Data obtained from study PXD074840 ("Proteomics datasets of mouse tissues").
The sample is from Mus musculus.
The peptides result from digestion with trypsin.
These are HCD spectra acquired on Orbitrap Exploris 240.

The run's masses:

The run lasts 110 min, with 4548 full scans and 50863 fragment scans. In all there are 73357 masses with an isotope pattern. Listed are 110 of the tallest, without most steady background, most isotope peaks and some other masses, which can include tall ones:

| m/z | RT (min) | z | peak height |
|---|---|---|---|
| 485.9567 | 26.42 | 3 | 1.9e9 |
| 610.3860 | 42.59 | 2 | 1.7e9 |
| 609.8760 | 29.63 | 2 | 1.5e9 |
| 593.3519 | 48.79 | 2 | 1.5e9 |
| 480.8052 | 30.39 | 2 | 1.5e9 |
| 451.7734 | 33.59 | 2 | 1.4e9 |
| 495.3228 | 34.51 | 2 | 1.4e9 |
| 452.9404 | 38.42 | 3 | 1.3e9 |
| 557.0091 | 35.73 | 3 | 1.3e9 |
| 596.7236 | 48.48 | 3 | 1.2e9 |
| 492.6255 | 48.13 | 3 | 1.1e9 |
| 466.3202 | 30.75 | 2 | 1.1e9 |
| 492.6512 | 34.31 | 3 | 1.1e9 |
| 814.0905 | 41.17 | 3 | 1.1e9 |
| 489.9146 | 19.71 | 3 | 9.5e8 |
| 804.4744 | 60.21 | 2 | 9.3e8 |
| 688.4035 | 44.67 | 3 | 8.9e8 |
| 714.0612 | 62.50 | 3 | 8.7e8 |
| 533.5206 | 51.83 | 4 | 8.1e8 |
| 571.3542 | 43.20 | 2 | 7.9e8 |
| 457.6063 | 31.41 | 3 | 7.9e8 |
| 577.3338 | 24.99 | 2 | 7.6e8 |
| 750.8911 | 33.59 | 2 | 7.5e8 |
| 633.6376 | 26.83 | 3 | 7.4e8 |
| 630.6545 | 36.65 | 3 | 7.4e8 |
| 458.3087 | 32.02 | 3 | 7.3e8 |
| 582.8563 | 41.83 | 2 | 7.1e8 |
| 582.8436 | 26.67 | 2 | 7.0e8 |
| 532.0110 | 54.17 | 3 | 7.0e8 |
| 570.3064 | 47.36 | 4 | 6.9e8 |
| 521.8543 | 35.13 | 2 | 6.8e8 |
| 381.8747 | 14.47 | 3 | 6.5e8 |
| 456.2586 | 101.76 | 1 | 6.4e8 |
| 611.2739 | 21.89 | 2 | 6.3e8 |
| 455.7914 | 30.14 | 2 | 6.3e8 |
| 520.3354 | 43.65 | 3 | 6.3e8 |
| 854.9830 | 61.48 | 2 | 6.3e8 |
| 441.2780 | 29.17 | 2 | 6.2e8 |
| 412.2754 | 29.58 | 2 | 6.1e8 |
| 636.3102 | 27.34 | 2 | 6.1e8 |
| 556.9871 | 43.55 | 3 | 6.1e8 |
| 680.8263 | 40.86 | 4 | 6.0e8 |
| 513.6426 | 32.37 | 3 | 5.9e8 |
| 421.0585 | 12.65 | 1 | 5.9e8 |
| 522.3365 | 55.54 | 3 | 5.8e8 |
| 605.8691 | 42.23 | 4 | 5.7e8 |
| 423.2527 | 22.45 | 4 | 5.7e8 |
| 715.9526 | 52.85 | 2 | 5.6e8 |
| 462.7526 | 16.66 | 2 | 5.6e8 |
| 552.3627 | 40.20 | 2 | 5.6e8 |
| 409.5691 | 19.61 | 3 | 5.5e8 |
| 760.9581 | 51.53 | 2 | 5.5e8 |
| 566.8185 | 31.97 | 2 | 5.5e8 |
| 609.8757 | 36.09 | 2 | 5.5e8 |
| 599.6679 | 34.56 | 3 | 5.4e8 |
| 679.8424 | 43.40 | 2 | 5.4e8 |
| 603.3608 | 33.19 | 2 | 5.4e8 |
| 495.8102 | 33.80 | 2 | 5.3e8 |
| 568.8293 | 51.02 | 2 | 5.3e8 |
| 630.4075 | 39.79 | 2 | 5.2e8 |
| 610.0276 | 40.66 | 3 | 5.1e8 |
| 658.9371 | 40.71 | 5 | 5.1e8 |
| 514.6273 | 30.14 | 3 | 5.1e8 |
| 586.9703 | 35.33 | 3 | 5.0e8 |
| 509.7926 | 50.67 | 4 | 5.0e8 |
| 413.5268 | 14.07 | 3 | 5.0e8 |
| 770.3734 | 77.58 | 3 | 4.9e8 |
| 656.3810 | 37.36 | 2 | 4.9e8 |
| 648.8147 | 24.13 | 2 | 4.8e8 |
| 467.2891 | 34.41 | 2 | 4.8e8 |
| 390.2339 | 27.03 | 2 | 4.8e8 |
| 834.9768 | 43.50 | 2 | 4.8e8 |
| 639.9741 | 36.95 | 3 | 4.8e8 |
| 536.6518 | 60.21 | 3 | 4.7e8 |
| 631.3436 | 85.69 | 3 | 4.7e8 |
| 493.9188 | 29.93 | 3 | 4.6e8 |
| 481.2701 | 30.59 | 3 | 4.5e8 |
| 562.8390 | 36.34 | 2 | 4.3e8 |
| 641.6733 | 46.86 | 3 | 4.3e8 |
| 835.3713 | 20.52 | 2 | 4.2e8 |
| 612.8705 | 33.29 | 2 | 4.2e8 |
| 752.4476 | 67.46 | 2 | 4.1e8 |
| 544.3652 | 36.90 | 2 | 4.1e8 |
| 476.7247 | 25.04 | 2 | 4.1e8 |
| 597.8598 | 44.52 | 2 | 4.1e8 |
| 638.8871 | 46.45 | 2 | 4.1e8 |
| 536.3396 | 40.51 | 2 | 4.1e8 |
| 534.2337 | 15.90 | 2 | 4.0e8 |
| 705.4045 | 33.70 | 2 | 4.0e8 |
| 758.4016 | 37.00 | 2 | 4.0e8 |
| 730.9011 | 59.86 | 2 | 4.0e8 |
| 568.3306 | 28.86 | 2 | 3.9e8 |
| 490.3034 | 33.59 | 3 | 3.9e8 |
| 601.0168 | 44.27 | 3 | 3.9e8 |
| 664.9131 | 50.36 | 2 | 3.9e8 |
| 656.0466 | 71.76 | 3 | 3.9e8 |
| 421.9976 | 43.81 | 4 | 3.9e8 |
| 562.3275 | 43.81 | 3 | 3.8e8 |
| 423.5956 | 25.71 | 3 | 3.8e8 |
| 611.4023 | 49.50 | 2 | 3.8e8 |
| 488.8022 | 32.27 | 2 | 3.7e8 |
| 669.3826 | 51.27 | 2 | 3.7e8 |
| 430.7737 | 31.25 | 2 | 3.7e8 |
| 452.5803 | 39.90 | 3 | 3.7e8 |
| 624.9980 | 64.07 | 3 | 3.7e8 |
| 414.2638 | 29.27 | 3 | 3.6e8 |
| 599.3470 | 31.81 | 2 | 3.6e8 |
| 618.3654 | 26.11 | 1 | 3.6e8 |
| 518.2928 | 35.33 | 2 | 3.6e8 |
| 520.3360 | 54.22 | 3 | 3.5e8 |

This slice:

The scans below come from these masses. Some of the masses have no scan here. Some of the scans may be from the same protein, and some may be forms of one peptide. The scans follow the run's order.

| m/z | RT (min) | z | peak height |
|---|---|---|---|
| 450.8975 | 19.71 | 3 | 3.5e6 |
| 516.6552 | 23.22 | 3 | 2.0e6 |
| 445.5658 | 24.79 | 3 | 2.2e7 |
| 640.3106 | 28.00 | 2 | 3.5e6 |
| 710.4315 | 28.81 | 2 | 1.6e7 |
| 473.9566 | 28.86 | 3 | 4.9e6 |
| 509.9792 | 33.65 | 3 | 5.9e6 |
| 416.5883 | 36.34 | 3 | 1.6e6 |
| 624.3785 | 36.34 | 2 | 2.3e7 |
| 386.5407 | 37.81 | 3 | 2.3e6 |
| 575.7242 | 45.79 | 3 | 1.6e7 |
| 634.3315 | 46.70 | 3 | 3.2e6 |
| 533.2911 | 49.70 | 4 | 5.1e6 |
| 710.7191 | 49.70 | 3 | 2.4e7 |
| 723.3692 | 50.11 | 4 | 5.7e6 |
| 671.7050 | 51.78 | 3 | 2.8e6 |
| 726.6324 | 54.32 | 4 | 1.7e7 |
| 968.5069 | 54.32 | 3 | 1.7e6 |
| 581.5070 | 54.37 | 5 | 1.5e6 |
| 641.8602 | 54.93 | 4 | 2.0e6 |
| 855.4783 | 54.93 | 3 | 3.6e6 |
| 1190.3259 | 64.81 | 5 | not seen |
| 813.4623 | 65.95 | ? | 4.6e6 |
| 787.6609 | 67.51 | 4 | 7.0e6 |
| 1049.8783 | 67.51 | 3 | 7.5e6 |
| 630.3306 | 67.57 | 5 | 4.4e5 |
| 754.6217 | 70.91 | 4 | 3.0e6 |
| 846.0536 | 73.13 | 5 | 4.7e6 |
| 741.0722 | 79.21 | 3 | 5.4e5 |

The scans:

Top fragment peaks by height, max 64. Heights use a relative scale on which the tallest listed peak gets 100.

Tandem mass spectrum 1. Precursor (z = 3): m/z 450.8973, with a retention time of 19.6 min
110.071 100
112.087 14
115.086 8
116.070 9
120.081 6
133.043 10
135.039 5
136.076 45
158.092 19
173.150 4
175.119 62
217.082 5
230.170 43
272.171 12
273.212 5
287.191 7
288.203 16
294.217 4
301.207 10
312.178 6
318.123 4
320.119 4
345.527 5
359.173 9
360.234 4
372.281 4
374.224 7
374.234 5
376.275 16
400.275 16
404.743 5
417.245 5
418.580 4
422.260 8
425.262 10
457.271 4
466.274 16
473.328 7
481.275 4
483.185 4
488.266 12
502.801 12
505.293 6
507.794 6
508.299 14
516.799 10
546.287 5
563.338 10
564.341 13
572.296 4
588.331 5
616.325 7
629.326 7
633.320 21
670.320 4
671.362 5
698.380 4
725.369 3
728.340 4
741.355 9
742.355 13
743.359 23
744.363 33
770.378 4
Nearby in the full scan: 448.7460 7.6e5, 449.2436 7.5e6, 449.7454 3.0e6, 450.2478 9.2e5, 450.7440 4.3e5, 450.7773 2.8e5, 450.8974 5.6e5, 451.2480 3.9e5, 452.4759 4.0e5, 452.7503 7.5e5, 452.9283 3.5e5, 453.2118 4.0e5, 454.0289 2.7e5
Labelled peaks:
H immonium 110.071
R-NH3 immonium 112.087
Y immonium 136.076
y_1-NH3 158.092
y_1 175.119
cleaved tag 230.170
y_2 312.178
b_2 374.224
y_3 425.262
b_3 488.266
y_4-CH4SO 508.299
y_4 572.296
a_4 588.331
b_4 616.325
y_5-CH4SO 671.362
Peptide call: [TMT6plex]-SGNQYM[Oxidation]LHR
Estimated confidence: high
Alternatives: nothing close

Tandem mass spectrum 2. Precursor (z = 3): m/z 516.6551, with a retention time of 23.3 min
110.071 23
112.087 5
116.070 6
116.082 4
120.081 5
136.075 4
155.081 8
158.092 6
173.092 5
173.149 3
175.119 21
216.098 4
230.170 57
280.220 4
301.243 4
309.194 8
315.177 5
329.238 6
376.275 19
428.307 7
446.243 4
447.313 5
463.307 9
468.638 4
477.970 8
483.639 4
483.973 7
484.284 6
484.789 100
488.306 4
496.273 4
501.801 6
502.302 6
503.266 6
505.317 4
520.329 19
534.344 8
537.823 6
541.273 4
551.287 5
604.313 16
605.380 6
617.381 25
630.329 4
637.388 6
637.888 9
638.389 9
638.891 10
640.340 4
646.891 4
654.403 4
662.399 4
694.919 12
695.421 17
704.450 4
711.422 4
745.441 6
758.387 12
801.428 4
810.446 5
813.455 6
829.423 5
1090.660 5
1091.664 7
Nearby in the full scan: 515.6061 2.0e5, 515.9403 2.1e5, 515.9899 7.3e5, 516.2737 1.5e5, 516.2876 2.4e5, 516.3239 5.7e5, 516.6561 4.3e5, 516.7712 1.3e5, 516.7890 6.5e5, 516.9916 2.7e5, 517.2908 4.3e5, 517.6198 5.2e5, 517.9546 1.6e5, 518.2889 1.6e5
Labelled peaks:
cleaved tag 230.170
b_4 2+ 309.194
y_1 376.275
y_3 534.344
y_4 605.380
b_4 617.381
y_5 704.450
b_5 745.441
Peptide call: K[TMT6plex]ATSQVVAGTK[TMT6plex]
Estimated confidence: low
Alternatives: [TMT6plex]-KATSQVVAGTK[TMT6plex] (very low)
Same sequence; the site is what is uncertain.

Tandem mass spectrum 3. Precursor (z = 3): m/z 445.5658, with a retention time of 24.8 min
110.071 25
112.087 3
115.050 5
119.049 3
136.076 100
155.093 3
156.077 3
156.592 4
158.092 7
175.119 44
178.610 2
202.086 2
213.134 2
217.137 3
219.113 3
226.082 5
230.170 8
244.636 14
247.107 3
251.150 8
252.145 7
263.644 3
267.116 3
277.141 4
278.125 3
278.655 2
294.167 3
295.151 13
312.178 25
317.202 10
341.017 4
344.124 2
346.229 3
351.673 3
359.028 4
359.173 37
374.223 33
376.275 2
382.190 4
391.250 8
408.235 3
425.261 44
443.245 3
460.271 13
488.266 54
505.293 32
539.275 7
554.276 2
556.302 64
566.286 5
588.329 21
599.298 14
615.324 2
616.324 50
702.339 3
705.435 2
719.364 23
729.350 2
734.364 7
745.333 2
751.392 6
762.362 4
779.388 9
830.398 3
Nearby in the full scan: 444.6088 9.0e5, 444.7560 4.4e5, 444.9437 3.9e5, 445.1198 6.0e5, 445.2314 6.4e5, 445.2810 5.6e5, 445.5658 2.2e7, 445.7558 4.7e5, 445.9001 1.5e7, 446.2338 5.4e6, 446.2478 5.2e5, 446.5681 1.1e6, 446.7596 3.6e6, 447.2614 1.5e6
Against scan 1, this peptide measures about 15.99 Da lighter. The peaks in common include that scan's b_2, b_3, b_4, y_1, y_2 and y_3. Moved by the same mass: that scan's y_4 to 556.302.
Labelled peaks:
H immonium 110.071
R-NH3 immonium 112.087
Y immonium 136.076
y_2 2+ 156.592
y_1-NH3 158.092
y_1 175.119
y_3 2+ 213.134
cleaved tag 230.170
internal-LH 251.150
y_4 2+ 278.655
y_2-H2O 294.167
y_2-NH3 295.151
y_2 312.178
b_1 317.202
a_2 346.229
y_5-NH3 2+ 351.673
b_2 374.223
internal-MLH 382.190
y_3-NH3 408.235
y_3 425.261
a_3 460.271
b_3 488.266
y_4-NH3 539.275
y_4 556.302
a_4 588.329
b_4-NH3 599.298
b_4 616.324
y_5-NH3 702.339
y_5 719.364
a_5 751.392
b_5-NH3 762.362
b_5 779.388
y_6-NH3 830.398
Peptide call: [TMT6plex]-SGNQYMLHR
Estimated confidence: high
Alternatives: nothing close

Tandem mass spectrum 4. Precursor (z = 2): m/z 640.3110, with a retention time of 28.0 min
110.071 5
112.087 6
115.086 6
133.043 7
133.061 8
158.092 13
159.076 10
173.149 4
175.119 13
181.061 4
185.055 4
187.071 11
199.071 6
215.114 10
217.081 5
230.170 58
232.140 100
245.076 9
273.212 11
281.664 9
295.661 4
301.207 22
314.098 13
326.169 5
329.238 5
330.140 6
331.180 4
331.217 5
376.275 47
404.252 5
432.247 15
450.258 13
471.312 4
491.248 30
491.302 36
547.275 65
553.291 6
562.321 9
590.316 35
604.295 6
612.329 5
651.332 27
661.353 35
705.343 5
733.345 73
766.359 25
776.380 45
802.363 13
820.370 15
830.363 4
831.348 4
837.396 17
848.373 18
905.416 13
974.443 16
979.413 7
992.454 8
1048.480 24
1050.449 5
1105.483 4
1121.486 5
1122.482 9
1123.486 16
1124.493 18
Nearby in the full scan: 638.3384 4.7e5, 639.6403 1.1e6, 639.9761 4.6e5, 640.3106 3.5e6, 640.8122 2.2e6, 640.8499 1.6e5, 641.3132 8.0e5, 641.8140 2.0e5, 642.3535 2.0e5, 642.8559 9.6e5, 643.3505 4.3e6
Labelled peaks:
R-NH3 immonium 112.087
y_1-NH3 158.092
y_1 175.119
y_2-NH3 215.114
cleaved tag 230.170
y_2 232.140
y_3-NH3 330.140
b_3 547.275
b_4 604.295
a_5 705.343
b_5 733.345
b_8 1048.480
Peptide call: [TMT6plex]-MEGGEVTDGR
Estimated confidence: low
Alternatives: [TMT6plex]-MEGGEVTGDR (very low)
These differ by one swap of neighbours.

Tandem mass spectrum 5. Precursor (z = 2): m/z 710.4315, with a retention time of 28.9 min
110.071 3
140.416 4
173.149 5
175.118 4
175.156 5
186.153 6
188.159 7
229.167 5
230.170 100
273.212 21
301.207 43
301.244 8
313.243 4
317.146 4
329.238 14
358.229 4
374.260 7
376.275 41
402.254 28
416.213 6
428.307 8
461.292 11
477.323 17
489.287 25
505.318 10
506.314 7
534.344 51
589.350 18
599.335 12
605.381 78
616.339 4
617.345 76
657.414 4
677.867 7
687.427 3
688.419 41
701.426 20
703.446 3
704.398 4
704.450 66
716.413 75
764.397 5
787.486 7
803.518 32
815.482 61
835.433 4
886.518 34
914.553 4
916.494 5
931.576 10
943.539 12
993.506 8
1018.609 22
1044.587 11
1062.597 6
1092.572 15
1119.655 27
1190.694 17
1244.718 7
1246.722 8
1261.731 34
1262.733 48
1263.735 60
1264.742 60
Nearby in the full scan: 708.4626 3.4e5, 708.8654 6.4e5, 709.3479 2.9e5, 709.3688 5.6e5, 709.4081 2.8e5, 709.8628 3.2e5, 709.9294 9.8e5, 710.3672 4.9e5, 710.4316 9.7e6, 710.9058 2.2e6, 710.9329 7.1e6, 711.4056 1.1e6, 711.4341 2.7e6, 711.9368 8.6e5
Labelled peaks:
cleaved tag 230.170
a_1 273.212
b_1 301.207
internal-TSQ 317.146
a_2 374.260
y_1 376.275
b_2 402.254
internal-TSQV 416.213
a_3 461.292
y_2 477.323
b_3 489.287
y_3 534.344
a_4 589.350
b_4-H2O 599.335
y_4 605.381
b_4 617.345
y_5-NH3 687.427
a_5 688.419
precursor-H2O 2+ 701.426
y_5 704.450
b_5 716.413
a_6 787.486
y_6 803.518
b_6 815.482
b_7 886.518
y_7-NH3 914.553
y_7 931.576
b_8 943.539
y_8 1018.609
b_9 1044.587
y_9 1119.655
Peptide call: [TMT6plex]-ATSQVVAGTK[TMT6plex]
Estimated confidence: high
Alternatives: nothing close

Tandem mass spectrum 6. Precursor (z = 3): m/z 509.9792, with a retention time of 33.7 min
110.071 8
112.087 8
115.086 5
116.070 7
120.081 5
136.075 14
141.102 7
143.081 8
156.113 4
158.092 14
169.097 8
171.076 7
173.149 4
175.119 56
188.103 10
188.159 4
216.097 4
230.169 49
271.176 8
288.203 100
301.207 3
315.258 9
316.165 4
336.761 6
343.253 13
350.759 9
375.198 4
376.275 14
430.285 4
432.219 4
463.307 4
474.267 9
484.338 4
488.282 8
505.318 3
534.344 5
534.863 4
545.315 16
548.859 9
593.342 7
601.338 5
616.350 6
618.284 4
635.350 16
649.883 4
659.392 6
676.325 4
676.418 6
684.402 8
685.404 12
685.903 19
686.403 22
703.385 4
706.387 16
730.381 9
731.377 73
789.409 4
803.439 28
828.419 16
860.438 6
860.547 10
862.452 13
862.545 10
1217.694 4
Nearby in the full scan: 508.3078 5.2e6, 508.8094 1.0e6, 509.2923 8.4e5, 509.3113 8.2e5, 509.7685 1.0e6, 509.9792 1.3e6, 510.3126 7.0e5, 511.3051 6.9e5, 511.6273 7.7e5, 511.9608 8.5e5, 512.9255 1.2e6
Labelled peaks:
R-NH3 immonium 112.087
y_1-NH3 158.092
y_1 175.119
cleaved tag 230.169
a_1 315.258
b_1 343.253
b_2 2+ 350.759
y_3 432.219
b_5 2+ 484.338
b_6 2+ 548.859
y_8 2+ 593.342
y_5 618.284
y_7 828.419
Peptide call: [TMT6plex]-LK[TMT6plex]PLGEQER
Estimated confidence: high
Alternatives: nothing close

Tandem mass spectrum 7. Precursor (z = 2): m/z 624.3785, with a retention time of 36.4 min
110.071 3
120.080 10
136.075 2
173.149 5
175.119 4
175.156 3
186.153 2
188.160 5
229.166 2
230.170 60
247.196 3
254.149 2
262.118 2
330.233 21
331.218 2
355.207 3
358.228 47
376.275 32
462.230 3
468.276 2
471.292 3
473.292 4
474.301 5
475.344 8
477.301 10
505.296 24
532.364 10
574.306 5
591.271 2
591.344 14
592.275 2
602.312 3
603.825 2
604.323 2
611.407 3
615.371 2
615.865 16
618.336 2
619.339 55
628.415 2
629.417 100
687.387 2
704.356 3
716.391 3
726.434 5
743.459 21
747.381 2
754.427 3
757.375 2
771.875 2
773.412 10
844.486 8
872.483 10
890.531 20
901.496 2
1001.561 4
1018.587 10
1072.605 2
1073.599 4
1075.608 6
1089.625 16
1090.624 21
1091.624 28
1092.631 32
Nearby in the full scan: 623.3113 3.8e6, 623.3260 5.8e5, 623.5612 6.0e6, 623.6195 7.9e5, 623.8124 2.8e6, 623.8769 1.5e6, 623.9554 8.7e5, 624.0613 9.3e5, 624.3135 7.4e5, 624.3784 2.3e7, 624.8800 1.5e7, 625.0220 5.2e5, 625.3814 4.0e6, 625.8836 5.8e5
Labelled peaks:
F immonium 120.080
cleaved tag 230.170
internal-PGV 254.149
internal-FN 262.118
a_1 330.233
b_1 358.228
y_1 376.275
y_2 475.344
a_2 477.301
b_2 505.296
y_3 532.364
a_3 591.344
b_3-NH3 602.312
y_4-H2O 611.407
precursor-H2O 2+ 615.371
precursor-NH3 2+ 615.865
b_3 619.339
y_4 629.417
b_4 716.391
y_5-NH3 726.434
y_5 743.459
b_5 773.412
a_6 844.486
b_6 872.483
y_6 890.531
Peptide call: [TMT6plex]-QFNPGVK[TMT6plex]
Estimated confidence: high
Alternatives: nothing close

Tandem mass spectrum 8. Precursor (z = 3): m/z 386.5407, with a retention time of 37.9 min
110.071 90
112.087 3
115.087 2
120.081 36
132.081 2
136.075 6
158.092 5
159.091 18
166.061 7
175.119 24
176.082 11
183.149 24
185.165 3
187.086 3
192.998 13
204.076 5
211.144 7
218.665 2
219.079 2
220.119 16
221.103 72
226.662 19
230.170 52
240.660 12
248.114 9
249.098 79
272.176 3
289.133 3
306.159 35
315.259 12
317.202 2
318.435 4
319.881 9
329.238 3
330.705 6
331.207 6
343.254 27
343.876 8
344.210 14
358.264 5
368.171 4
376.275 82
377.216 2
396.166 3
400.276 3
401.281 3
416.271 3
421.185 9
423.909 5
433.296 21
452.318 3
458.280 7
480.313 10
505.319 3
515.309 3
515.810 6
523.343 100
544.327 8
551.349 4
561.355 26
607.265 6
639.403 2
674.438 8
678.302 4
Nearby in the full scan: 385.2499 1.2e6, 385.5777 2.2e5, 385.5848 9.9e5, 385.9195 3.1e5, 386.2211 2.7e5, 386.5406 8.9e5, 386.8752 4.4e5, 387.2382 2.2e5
Labelled peaks:
H immonium 110.071
R-NH3 immonium 112.087
y_1-NH3 158.092
W immonium 159.091
y_1 175.119
cleaved tag 230.170
b_2 2+ 240.660
y_2-NH3 289.133
y_2 306.159
a_1 315.259
b_1 343.254
y_3 421.185
a_2 452.318
b_2 480.313
b_3 551.349
y_4 607.265
y_5 678.302
Peptide call: [TMT6plex]-IHAWDMR
Estimated confidence: high
Alternatives: nothing close

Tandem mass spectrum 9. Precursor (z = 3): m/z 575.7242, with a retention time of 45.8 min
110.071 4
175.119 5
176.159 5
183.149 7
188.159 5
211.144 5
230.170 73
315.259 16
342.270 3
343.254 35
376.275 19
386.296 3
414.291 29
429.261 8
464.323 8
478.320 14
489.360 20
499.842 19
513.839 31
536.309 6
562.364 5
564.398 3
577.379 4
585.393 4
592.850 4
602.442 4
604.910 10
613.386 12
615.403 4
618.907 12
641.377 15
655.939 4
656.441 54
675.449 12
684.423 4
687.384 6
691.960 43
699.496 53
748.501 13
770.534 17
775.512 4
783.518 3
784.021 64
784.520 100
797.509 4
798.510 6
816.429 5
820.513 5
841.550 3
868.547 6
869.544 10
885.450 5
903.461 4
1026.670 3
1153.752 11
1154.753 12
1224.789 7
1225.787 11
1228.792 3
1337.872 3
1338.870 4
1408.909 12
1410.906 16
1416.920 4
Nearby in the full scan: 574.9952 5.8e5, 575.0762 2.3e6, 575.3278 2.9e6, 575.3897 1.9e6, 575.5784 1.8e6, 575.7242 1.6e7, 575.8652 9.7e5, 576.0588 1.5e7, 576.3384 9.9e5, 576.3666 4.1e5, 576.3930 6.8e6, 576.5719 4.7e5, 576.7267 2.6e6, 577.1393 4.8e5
Labelled peaks:
internal-PI-CO 183.149
internal-PI 211.144
cleaved tag 230.170
a_1 315.259
b_1 343.254
y_1 376.275
a_2 386.296
b_2 414.291
b_5 2+ 478.320
y_2 489.360
b_6 2+ 513.839
b_7 2+ 562.364
y_6 2+ 564.398
y_3 602.442
internal-APSK[TMT6plex] 613.386
b_8 2+ 618.907
y_8 2+ 656.441
b_9 2+ 675.449
y_9 2+ 691.960
y_4 699.496
y_5 770.534
b_6 1026.670
Peptide call: [TMT6plex]-IAPSK[TMT6plex]APILK[TMT6plex]
Estimated confidence: high
Alternatives: nothing close

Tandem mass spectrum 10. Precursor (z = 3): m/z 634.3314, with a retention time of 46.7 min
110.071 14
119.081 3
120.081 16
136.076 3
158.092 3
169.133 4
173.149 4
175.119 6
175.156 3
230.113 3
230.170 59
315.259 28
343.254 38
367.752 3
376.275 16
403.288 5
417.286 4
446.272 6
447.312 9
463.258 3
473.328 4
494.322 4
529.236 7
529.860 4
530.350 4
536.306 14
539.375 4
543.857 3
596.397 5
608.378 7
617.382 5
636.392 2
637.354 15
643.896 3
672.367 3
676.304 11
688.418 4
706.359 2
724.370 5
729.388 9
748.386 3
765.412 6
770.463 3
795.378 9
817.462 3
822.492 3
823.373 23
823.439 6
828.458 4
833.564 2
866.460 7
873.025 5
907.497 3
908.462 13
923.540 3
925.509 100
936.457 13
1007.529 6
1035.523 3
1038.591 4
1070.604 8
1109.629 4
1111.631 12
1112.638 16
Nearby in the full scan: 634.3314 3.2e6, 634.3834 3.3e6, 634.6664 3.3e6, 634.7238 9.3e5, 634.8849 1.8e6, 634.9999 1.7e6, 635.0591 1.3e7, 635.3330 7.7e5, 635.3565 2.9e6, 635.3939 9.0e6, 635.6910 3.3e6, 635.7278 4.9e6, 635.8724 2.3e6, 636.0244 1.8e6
Labelled peaks:
F immonium 120.081
cleaved tag 230.170
y_1 376.275
b_4 529.236
y_2 536.306
y_3 637.354
b_5 676.304
y_4-NH3 748.386
y_4 765.412
a_6 795.378
b_6 823.373
y_5 866.460
a_7 908.462
b_7 936.457
a_8 1007.529
b_8 1035.523
Peptide call: RENEFFIVTQTC[Carbamidomethyl]K[TMT6plex]
Estimated confidence: high
Alternatives: nothing close

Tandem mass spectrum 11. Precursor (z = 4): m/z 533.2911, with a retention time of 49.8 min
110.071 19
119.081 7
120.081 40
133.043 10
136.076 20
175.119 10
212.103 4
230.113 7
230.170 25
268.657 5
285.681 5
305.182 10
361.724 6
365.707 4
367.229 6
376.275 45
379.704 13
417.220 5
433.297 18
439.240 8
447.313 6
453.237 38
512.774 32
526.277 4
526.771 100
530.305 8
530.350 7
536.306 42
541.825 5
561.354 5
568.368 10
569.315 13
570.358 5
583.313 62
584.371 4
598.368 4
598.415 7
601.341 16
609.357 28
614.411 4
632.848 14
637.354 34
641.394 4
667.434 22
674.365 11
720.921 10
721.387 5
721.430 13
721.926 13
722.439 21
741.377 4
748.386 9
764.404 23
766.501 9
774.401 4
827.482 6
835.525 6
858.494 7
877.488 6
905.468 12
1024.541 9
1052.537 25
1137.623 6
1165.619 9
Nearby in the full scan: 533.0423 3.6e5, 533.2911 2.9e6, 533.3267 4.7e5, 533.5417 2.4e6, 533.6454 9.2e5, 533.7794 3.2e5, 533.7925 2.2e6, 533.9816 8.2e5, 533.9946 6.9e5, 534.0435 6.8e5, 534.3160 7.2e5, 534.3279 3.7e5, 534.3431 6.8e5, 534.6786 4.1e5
Compared with scan 10, the neutral mass is about 229.16 Da heavier. Recurring here: scan 10's y_1, y_2 and y_3. Shifted by that mass: that scan's b_5 to 905.468, b_6 to 1052.537, b_7 to 1165.619.
Labelled peaks:
F immonium 120.081
C(cam) immonium 133.043
internal-TQ-H2O 212.103
internal-TQ 230.113
cleaved tag 230.170
y_2 2+ 268.657
y_1 376.275
b_4 2+ 379.704
b_5 2+ 453.237
b_6 2+ 526.771
y_2 536.306
b_7 2+ 583.313
b_8 2+ 632.848
y_3 637.354
b_9-H2O 2+ 674.365
b_4-NH3 741.377
y_4-NH3 748.386
b_5 905.468
a_6 1024.541
b_6 1052.537
a_7 1137.623
b_7 1165.619
Peptide call: [TMT6plex]-RENEFFIVTQTC[Carbamidomethyl]K[TMT6plex]
Estimated confidence: high
Alternatives: nothing close

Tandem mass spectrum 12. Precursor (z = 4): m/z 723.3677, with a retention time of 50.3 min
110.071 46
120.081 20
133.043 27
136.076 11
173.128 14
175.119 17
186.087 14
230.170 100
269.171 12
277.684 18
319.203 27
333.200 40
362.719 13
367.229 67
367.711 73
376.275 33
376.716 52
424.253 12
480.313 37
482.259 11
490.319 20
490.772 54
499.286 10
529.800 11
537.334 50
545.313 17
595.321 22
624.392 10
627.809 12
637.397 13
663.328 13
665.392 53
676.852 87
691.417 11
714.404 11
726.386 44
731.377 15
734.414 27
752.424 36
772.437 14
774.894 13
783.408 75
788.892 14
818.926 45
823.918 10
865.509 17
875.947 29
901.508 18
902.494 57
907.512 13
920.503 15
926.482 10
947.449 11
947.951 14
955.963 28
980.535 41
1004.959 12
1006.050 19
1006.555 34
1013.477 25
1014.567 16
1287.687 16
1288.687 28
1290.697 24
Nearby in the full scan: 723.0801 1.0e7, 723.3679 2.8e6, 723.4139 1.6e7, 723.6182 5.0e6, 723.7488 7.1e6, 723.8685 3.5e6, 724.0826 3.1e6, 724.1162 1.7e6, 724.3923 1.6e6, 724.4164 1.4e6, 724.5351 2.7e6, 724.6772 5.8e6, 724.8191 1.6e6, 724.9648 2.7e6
Labelled peaks:
H immonium 110.071
C(cam) immonium 133.043
Y immonium 136.076
internal-GQ 186.087
cleaved tag 230.170
b_3 2+ 269.171
b_4 2+ 333.200
b_1 367.229
b_5-H2O 2+ 367.711
y_1 376.275
b_5 2+ 376.716
b_6-H2O 2+ 424.253
b_2 480.313
b_7-NH3 2+ 482.259
y_2 490.319
b_7 2+ 490.772
y_6 2+ 529.800
b_3 537.334
y_7 2+ 595.321
b_9 2+ 627.809
a_4 637.397
b_10 2+ 663.328
b_4 665.392
y_8 2+ 676.852
y_9 2+ 726.386
b_5-H2O 734.414
b_5 752.424
y_10-NH3 2+ 774.894
y_10 2+ 783.408
y_11 2+ 818.926
b_6 865.509
y_12 2+ 875.947
y_5 902.494
y_13-NH3 2+ 947.449
y_13-NH3 2+ isotope 947.951
y_13 2+ 955.963
b_7 980.535
y_14-NH3 2+ 1004.959
y_14 2+ 1013.477
Peptide call: [TMT6plex]-HLGQSLDC[Carbamidomethyl]NANVYMRPWENK[TMT6plex]
Estimated confidence: high
Alternatives: nothing close

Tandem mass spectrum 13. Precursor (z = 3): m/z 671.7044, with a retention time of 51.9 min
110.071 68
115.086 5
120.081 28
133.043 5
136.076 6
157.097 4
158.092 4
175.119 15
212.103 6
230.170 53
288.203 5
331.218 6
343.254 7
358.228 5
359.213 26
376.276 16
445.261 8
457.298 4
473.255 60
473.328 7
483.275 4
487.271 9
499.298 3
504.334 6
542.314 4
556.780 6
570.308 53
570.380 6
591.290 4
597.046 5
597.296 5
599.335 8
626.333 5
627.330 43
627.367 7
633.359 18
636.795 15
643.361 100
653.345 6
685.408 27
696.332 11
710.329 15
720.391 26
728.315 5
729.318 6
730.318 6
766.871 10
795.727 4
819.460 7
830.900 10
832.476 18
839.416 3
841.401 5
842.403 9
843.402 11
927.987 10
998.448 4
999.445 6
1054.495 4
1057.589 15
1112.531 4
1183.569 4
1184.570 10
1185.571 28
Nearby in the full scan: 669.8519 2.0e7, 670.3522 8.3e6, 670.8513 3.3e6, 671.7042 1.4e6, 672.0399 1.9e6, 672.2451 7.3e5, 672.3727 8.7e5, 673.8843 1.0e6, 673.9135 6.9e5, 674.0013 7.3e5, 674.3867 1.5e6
Labelled peaks:
H immonium 110.071
F immonium 120.081
C(cam) immonium 133.043
cleaved tag 230.170
y_1 376.276
b_2 457.298
b_3 570.380
y_3 633.359
b_4 685.408
y_4 720.391
y_5 819.460
b_5 832.476
b_7 1057.589
Peptide call: [TMT6plex]-NILDFPQHVSPC[Carbamidomethyl]K[TMT6plex]
Estimated confidence: high
Alternatives: nothing close

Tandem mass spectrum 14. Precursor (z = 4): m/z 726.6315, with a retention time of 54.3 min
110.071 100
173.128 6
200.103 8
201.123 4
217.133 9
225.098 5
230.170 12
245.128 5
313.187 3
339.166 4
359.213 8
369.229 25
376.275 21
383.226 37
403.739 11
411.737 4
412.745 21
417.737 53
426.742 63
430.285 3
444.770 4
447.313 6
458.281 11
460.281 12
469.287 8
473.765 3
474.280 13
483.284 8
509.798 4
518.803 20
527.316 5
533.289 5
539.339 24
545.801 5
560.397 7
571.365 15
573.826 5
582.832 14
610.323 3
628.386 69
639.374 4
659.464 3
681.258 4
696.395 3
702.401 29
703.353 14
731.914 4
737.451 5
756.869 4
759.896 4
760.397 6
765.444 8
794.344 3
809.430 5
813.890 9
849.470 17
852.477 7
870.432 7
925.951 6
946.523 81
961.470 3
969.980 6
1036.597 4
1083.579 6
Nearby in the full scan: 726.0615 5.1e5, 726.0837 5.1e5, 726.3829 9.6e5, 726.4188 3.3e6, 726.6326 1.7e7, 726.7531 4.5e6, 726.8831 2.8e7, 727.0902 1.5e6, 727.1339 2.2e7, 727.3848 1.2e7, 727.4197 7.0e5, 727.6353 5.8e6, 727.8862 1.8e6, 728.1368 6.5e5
Labelled peaks:
H immonium 110.071
internal-SI-CO 173.128
internal-AQ 200.103
internal-SI 201.123
internal-PF-CO 217.133
internal-HS 225.098
cleaved tag 230.170
internal-PF 245.128
internal-IAQ 313.187
b_1 359.213
y_1 376.275
b_5 2+ 383.226
b_6-H2O 2+ 417.737
b_6 2+ 426.742
a_2 430.285
b_2 458.281
y_5 2+ 473.765
b_7-H2O 2+ 474.280
b_7 2+ 483.284
b_8-H2O 2+ 509.798
b_8 2+ 518.803
y_2 539.339
b_3 571.365
b_9-H2O 2+ 573.826
b_9 2+ 582.832
b_4 628.386
b_10 2+ 639.374
b_11 2+ 696.395
y_3 702.401
b_12 2+ 731.914
a_5 737.451
y_10 2+ 756.869
b_5 765.444
y_11 2+ 813.890
y_4 849.470
b_6 852.477
y_12 2+ 870.432
y_13-NH3 2+ 925.951
y_5 946.523
y_14-NH3 2+ 961.470
y_14 2+ 969.980
b_8 1036.597
y_6 1083.579
Peptide call: [TMT6plex]-EVLGHSIAQLNAENDHPFYYK[TMT6plex]
Estimated confidence: high
Alternatives: nothing close

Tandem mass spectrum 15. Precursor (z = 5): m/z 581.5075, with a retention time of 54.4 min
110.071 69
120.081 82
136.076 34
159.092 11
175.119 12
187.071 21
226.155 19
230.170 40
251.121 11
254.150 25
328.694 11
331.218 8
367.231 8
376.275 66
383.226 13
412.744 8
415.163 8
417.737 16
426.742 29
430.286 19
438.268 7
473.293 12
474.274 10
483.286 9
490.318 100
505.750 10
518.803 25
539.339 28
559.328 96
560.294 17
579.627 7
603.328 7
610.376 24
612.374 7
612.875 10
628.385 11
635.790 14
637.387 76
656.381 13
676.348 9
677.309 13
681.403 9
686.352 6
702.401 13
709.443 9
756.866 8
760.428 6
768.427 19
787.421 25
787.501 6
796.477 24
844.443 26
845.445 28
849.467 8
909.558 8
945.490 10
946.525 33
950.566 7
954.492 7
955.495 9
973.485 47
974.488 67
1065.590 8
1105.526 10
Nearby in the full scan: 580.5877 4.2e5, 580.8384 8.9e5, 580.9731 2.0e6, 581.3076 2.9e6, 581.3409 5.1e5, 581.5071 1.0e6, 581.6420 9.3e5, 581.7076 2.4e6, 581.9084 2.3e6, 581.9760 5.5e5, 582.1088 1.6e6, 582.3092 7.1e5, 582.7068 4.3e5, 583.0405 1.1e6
The same neutral mass as scan 14, at another charge and at about the same time. Shared peaks include that scan's b_7 2+, b_8 2+, y_1, y_2, y_3, y_4, y_5 and y_10 2+.
Labelled peaks:
H immonium 110.071
F immonium 120.081
Y immonium 136.076
cleaved tag 230.170
a_1 331.218
y_1 376.275
b_5 2+ 383.226
b_6-H2O 2+ 417.737
b_6 2+ 426.742
a_2 430.286
b_7-H2O 2+ 474.274
b_7 2+ 483.286
b_8 2+ 518.803
y_2 539.339
b_4-H2O 610.376
b_4 628.385
y_3 702.401
y_10 2+ 756.866
b_14-H2O 2+ 844.443
y_4 849.467
y_5 946.525
Peptide call: [TMT6plex]-EVLGHSIAQLNAENDHPFYYK[TMT6plex]
Estimated confidence: high
Alternatives: nothing close
Further peaks fit a co-eluting peptide: [TMT6plex]-TVEPMGEMFNK[TMT6plex] [z=3] - y_2 490.318, b_3 559.328, y_3 637.387, b_4 656.381, y_4 768.427, b_5 787.421, y_6 954.492, b_7 973.485

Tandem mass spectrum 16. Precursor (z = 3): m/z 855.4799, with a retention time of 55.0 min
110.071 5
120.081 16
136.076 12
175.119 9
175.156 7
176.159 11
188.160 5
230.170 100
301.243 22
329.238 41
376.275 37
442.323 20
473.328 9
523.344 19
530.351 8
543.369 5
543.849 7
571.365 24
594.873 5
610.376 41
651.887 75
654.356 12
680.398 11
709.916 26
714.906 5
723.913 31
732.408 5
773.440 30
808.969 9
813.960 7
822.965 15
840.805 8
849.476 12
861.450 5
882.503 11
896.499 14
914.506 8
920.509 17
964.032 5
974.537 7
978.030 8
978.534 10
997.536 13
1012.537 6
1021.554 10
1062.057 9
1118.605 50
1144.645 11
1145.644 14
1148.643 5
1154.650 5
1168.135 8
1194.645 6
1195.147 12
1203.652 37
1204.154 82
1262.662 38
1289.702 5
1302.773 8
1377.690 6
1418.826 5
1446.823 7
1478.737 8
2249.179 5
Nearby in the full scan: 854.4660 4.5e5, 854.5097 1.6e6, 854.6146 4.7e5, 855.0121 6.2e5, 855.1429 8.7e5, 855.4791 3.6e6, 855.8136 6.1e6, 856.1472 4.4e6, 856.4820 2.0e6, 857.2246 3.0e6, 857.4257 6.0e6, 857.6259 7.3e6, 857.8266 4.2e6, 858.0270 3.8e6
Labelled peaks:
F immonium 120.081
Y immonium 136.076
cleaved tag 230.170
a_1 301.243
b_1 329.238
y_1 376.275
b_2 442.323
y_2 523.344
a_3 543.369
b_6 2+ 543.849
b_3 571.365
y_3 610.376
b_8 2+ 651.887
b_9 2+ 680.398
b_10-H2O 2+ 714.906
b_10 2+ 723.913
y_4 773.440
b_12-H2O 2+ 813.960
b_12 2+ 822.965
precursor-H2O 3+ 849.476
b_13 2+ 896.499
y_5 920.509
b_14 2+ 978.030
b_14 2+ isotope 978.534
y_14 2+ 997.536
b_15-H2O 2+ 1012.537
y_6 1021.554
y_15 2+ 1062.057
y_7 1118.605
y_9 1262.662
b_8 1302.773
y_10 1377.690
a_10 1418.826
b_10 1446.823
y_11 1478.737
Peptide call: [TMT6plex]-VIEGTK[TMT6plex]TDGSPTFYSFK[TMT6plex]
Estimated confidence: high
Alternatives: nothing close

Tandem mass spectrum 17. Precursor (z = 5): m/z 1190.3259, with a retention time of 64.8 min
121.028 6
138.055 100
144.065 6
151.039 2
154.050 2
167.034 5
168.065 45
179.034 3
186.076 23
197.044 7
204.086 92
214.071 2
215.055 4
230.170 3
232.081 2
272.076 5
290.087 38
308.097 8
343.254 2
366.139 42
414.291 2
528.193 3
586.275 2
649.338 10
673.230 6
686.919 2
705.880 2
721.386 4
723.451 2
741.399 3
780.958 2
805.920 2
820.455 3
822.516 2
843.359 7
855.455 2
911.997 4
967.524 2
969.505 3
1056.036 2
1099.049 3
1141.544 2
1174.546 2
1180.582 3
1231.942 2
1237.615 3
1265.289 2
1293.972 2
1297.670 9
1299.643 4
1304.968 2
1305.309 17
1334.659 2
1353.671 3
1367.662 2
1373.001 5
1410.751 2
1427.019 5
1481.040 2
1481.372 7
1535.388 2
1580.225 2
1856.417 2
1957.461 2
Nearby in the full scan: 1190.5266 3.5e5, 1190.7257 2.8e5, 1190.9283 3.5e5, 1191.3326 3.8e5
Labelled peaks:
HexNAc fragment 138.055
HexNAc fragment 144.065
HexNAc-2H2O 168.065
HexNAc-H2O 186.076
HexNAc 204.086
cleaved tag 230.170
NeuGc-H2O 290.087
NeuGc 308.097
b_1 343.254
HexHexNAc 366.139
b_2 414.291
Hex2HexNAc 528.193
y_5 586.275
y_9 2+ 649.338
y_10 2+ 705.880
y_11 2+ 741.399
y_12 2+ 805.920
y_7 843.359
y_13 2+ 855.455
y_14 2+ 911.997
y_15 2+ 969.505
y_18 2+ 1099.049
y_19 2+ 1180.582
Y0 3+ 1237.615
y_9 1297.670
Y1 3+ 1305.309
b_10-NH3 1334.659
y_22 2+ 1367.662
Y2 3+ 1373.001
y_10 1410.751
Y3 3+ 1427.019
Y4 3+ 1481.040
Y4 3+ isotope 1481.372
Y1 2+ 1957.461
Peptide call: [TMT6plex]-IANFSQSC[Carbamidomethyl]TLYSGDDLVEALPK[TMT6plex]PC[Carbamidomethyl]PGC[Carbamidomethyl]PR carrying about 2237 Da of N-glycan of unsettled composition
Estimated confidence: fairly high
Alternatives: nothing close

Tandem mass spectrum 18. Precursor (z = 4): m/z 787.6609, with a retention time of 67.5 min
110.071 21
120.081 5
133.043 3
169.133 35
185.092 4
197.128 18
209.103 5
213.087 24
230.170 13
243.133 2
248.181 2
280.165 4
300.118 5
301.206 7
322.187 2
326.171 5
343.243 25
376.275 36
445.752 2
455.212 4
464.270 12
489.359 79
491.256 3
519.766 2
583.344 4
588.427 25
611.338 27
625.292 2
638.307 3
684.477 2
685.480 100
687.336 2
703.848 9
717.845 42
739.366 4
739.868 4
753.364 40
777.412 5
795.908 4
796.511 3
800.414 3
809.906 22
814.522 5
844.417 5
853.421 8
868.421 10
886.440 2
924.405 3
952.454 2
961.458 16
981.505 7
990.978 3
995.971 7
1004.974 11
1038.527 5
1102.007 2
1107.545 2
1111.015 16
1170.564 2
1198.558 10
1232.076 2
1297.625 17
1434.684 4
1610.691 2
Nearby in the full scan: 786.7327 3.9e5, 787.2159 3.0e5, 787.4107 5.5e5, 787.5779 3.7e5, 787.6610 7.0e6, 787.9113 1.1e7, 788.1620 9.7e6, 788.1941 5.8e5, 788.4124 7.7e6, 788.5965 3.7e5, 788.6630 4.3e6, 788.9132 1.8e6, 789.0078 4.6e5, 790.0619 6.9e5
Labelled peaks:
H immonium 110.071
F immonium 120.081
C(cam) immonium 133.043
internal-PV-CO 169.133
internal-SP 185.092
internal-PV 197.128
internal-HA 209.103
internal-PD 213.087
cleaved tag 230.170
internal-LE 243.133
internal-DSP 300.118
b_1 301.206
internal-HAI 322.187
internal-PDL 326.171
y_4 2+ 343.243
y_1 376.275
internal-PDLE 455.212
b_2 464.270
y_2 489.359
a_3 583.344
y_3 588.427
b_3 611.338
y_4 685.480
b_10 2+ 717.845
b_11 2+ 753.364
y_5-H2O 796.511
b_12 2+ 809.906
y_5 814.522
b_13-H2O 2+ 844.417
b_13 2+ 853.421
b_5 868.421
b_15-H2O 2+ 952.454
b_15 2+ 961.458
b_6 981.505
b_16-H2O 2+ 995.971
b_16 2+ 1004.974
b_7 1038.527
b_18-H2O 2+ 1102.007
b_18 2+ 1111.015
a_8 1170.564
b_8 1198.558
b_20 2+ 1232.076
b_9 1297.625
b_10 1434.684
Peptide call: [TMT6plex]-AYFPC[Carbamidomethyl]IGC[Carbamidomethyl]VHAISTDSPDLEPVLK[TMT6plex]
Estimated confidence: high
Alternatives: nothing close

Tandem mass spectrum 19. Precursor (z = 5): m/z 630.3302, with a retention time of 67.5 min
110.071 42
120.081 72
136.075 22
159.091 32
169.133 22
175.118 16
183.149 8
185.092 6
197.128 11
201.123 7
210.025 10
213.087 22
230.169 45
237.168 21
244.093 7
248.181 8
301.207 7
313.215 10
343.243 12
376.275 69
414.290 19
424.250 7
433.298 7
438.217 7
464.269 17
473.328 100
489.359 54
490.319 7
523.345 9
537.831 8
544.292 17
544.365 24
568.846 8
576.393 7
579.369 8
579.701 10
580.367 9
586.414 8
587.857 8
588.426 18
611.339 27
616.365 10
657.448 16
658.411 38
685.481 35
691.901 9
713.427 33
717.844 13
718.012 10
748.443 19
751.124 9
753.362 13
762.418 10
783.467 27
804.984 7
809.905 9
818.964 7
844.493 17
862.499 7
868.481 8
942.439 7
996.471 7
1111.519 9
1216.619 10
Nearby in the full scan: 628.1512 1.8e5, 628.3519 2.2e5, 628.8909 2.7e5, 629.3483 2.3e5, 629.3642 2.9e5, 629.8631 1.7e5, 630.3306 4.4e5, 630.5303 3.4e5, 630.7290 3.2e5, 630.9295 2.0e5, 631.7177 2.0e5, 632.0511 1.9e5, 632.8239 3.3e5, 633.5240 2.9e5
The same neutral mass as scan 18, in a different charge state and at about the same time. Recurring here: that scan's b_10 2+, b_11 2+, b_12 2+, y_1, y_2, y_3, y_4 and y_4 2+.
Labelled peaks:
H immonium 110.071
F immonium 120.081
Y immonium 136.075
cleaved tag 230.169
b_1 301.207
y_4 2+ 343.243
y_1 376.275
b_2 464.269
y_2 489.359
y_3 588.426
b_3 611.339
y_4 685.481
b_10 2+ 717.844
b_11 2+ 753.362
b_12 2+ 809.905
Peptide call: [TMT6plex]-AYFPC[Carbamidomethyl]IGC[Carbamidomethyl]VHAISTDSPDLEPVLK[TMT6plex]
Estimated confidence: fairly high
Alternatives: nothing close

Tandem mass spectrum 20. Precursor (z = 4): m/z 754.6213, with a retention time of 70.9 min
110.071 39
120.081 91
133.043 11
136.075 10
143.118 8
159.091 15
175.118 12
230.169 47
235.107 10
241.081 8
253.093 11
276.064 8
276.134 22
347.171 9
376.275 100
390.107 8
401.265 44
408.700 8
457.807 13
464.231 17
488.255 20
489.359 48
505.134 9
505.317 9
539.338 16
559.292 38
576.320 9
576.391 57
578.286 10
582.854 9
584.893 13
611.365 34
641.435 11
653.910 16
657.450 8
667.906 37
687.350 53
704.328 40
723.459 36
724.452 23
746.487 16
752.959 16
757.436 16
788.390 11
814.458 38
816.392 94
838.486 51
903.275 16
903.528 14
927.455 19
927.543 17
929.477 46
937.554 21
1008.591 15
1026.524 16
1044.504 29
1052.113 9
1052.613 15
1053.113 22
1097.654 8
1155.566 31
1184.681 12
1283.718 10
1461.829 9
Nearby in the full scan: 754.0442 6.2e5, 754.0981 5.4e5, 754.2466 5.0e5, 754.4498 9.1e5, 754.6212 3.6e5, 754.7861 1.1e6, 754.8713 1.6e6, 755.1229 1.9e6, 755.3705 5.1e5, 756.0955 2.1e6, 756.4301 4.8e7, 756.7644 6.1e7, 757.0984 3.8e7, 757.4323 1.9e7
Labelled peaks:
F immonium 120.081
C(cam) immonium 133.043
cleaved tag 230.169
internal-FS 235.107
internal-DC[Carbamidomethyl] 276.064
internal-FQ 276.134
internal-FQA 347.171
y_1 376.275
internal-DC[Carbamidomethyl]N 390.107
b_2 488.255
y_2 489.359
internal-DC[Carbamidomethyl]ND 505.134
b_3 559.292
y_3 576.391
b_4 687.350
y_4 723.459
b_5 816.392
y_5 838.486
b_6 929.477
y_6 937.554
y_7 1008.591
b_7 1044.504
y_9 1283.718
Peptide call: [TMT6plex]-EEAQEIDC[Carbamidomethyl]NDEAVFQAVDFSLK[TMT6plex]
Estimated confidence: high
Alternatives: nothing close
Further peaks fit a co-eluting peptide: [TMT6plex]-VK[TMT6plex]DLYSGLIGPLIVC[Carbamidomethyl]R [z=3] - y_1 175.118, y_6 757.436, y_7 814.458, y_8 927.543, y_10 1097.654, y_11 1184.681

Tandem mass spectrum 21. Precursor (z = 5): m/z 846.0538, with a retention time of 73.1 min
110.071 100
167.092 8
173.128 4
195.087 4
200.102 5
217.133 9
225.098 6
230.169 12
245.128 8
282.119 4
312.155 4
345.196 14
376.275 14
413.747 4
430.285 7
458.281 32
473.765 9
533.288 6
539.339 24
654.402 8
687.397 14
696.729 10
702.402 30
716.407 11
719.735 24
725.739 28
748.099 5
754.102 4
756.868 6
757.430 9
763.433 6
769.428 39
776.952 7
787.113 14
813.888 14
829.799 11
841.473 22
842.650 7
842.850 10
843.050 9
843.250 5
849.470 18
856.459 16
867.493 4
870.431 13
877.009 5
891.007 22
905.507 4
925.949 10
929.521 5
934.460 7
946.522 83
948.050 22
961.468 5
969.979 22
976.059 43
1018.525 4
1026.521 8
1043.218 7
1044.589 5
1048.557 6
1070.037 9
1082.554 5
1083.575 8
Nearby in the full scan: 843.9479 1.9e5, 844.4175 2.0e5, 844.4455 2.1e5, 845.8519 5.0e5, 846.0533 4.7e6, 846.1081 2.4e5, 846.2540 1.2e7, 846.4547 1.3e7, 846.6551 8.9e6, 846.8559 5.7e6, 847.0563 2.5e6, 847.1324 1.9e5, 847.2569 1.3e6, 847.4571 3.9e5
Compared with scan 15, this peptide measures about 1322.73 Da heavier. Shared peaks include scan 15's y_1, y_2, y_3, y_4, y_5 and y_10 2+. Shifted by that mass, divided by the ion's charge: scan 15's b_5 2+ to 1044.589 (b_15 2+ here).
Labelled peaks:
H immonium 110.071
internal-GH-CO 167.092
internal-GH 195.087
internal-AQ 200.102
internal-PF-CO 217.133
internal-HS 225.098
cleaved tag 230.169
internal-PF 245.128
internal-GHS 282.119
internal-PVD 312.155
b_1 345.196
y_1 376.275
a_2 430.285
b_2 458.281
y_5 2+ 473.765
y_2 539.339
b_4 654.402
b_15 3+ 696.729
y_3 702.402
b_16 3+ 725.739
y_10 2+ 756.868
b_17 3+ 763.433
b_5 769.428
b_10 2+ 776.952
b_18 3+ 787.113
y_11 2+ 813.888
b_19 3+ 829.799
b_11 2+ 841.473
precursor-NH3 5+ 842.650
precursor-NH3 5+ isotope 842.850
precursor-NH3 5+ 2nd isotope 843.050
precursor-NH3 5+ 3rd isotope 843.250
y_4 849.470
b_6 856.459
b_20 3+ 867.493
y_12 2+ 870.431
b_12 2+ 891.007
b_21 3+ 905.507
y_13-NH3 2+ 925.949
y_13 2+ 934.460
y_5 946.522
y_14-NH3 2+ 961.468
y_14 2+ 969.979
b_14 2+ 976.059
y_15 2+ 1026.521
b_15 2+ 1044.589
b_25 3+ 1048.557
y_16 2+ 1070.037
b_8 1082.554
y_6 1083.575
Peptide call: [TMT6plex]-DIPVDSPELK[TMT6plex]EVLGHSIAQLNAENDHPFYYK[TMT6plex]
Estimated confidence: high
Alternatives: nothing close

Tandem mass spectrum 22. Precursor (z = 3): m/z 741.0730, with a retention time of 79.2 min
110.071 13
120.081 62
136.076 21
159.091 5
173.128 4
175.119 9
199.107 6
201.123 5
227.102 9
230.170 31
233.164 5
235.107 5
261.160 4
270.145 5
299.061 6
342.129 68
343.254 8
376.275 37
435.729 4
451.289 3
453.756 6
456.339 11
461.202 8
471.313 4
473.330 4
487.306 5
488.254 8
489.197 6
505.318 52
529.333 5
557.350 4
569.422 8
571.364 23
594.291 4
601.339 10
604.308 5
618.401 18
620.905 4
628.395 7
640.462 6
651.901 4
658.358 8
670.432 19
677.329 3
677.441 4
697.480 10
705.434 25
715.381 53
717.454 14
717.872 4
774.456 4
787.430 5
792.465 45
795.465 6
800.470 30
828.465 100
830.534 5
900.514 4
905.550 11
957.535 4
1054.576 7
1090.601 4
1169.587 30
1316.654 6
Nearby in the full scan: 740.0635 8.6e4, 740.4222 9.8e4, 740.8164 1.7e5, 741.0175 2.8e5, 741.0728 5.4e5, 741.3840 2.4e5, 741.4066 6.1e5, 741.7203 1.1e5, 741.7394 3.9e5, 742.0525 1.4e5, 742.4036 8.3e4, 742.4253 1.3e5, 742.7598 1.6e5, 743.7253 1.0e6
Labelled peaks:
F immonium 120.081
internal-LS-CO 173.128
internal-PE-CO 199.107
internal-LS 201.123
internal-PE 227.102
cleaved tag 230.170
internal-FL-CO 233.164
internal-FL 261.160
internal-PED 342.129
y_1 376.275
y_2-H2O 487.306
b_2 488.254
internal-PEDF 489.197
y_2 505.318
b_3 601.339
y_3 618.401
b_4 658.358
y_4 705.434
b_5 715.381
y_5-H2O 774.456
y_5 792.465
a_6 800.470
b_6 828.465
y_6 905.550
b_9 1169.587
b_10 1316.654
Peptide call: [TMT6plex]-EELGGLPEDFLSSLEK[TMT6plex]
Estimated confidence: high
Alternatives: nothing close

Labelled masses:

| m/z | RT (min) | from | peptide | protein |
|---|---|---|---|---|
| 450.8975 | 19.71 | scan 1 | [TMT6plex]-SGNQYM[Oxidation]LHR | Kng1 |
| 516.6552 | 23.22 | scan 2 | K[TMT6plex]ATSQVVAGTK[TMT6plex] (site uncertain) | Kng1 |
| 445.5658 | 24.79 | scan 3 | [TMT6plex]-SGNQYMLHR | Kng1 |
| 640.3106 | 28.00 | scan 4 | [TMT6plex]-MEGGEVTDGR (only a guess) | - |
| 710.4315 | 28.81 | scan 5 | [TMT6plex]-ATSQVVAGTK[TMT6plex] | Kng1 |
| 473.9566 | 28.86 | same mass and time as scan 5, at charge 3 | [TMT6plex]-ATSQVVAGTK[TMT6plex] | Kng1 |
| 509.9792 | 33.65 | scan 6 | [TMT6plex]-LK[TMT6plex]PLGEQER | Thop1 |
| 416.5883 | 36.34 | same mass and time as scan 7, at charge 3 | [TMT6plex]-QFNPGVK[TMT6plex] | Kng1 |
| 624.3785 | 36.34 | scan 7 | [TMT6plex]-QFNPGVK[TMT6plex] | Kng1 |
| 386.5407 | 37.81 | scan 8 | [TMT6plex]-IHAWDMR | Thop1 |
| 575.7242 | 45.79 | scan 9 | [TMT6plex]-IAPSK[TMT6plex]APILK[TMT6plex] | Kng1 |
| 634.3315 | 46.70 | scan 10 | RENEFFIVTQTC[Carbamidomethyl]K[TMT6plex] | Kng1 |
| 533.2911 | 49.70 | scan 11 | [TMT6plex]-RENEFFIVTQTC[Carbamidomethyl]K[TMT6plex] | Kng1 |
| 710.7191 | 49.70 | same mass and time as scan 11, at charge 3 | [TMT6plex]-RENEFFIVTQTC[Carbamidomethyl]K[TMT6plex] | Kng1 |
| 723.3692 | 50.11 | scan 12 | [TMT6plex]-HLGQSLDC[Carbamidomethyl]NANVYMRPWENK[TMT6plex] | Kng1 |
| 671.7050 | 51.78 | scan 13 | [TMT6plex]-NILDFPQHVSPC[Carbamidomethyl]K[TMT6plex] | Thop1 |
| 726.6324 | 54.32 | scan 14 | [TMT6plex]-EVLGHSIAQLNAENDHPFYYK[TMT6plex] | Kng1 |
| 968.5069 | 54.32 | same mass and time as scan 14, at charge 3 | [TMT6plex]-EVLGHSIAQLNAENDHPFYYK[TMT6plex] | Kng1 |
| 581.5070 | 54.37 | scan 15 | [TMT6plex]-EVLGHSIAQLNAENDHPFYYK[TMT6plex] | Kng1 |
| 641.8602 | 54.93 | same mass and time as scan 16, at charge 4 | [TMT6plex]-VIEGTK[TMT6plex]TDGSPTFYSFK[TMT6plex] | Kng1 |
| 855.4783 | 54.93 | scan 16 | [TMT6plex]-VIEGTK[TMT6plex]TDGSPTFYSFK[TMT6plex] | Kng1 |
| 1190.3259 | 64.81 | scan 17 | [TMT6plex]-IANFSQSC[Carbamidomethyl]TLYSGDDLVEALPK[TMT6plex]PC[Carbamidomethyl]PGC[Carbamidomethyl]PR with an N-glycan of about 2237 Da, composition not settled | Kng1 |
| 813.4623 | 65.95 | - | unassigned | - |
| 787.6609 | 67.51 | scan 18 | [TMT6plex]-AYFPC[Carbamidomethyl]IGC[Carbamidomethyl]VHAISTDSPDLEPVLK[TMT6plex] | Kng1 |
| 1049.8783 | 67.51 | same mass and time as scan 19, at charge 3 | [TMT6plex]-AYFPC[Carbamidomethyl]IGC[Carbamidomethyl]VHAISTDSPDLEPVLK[TMT6plex] | Kng1 |
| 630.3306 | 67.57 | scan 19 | [TMT6plex]-AYFPC[Carbamidomethyl]IGC[Carbamidomethyl]VHAISTDSPDLEPVLK[TMT6plex] | Kng1 |
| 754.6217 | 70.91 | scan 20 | [TMT6plex]-EEAQEIDC[Carbamidomethyl]NDEAVFQAVDFSLK[TMT6plex] | Kng1 |
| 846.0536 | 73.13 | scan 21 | [TMT6plex]-DIPVDSPELK[TMT6plex]EVLGHSIAQLNAENDHPFYYK[TMT6plex] | Kng1 |
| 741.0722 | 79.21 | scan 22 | [TMT6plex]-EELGGLPEDFLSSLEK[TMT6plex] | Thop1 |

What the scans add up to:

- Scans 1, 2, 3, 5, 7, 9, 10, 11, 12, 14, 15, 16, 17, 18, 19, 20 and 21: 13 peptides of Kininogen-1 (Kng1, O08677). These scans cover residues 21-75, 114-160, 240-299, 305-315 and 343-362 of its 661 residues.
- Scans 6, 8, 13 and 22: 4 peptides of Thimet oligopeptidase (Thop1, Q8C1A5). These scans cover residues 80-92, 194-209, 302-310 and 332-338 of its 687 residues.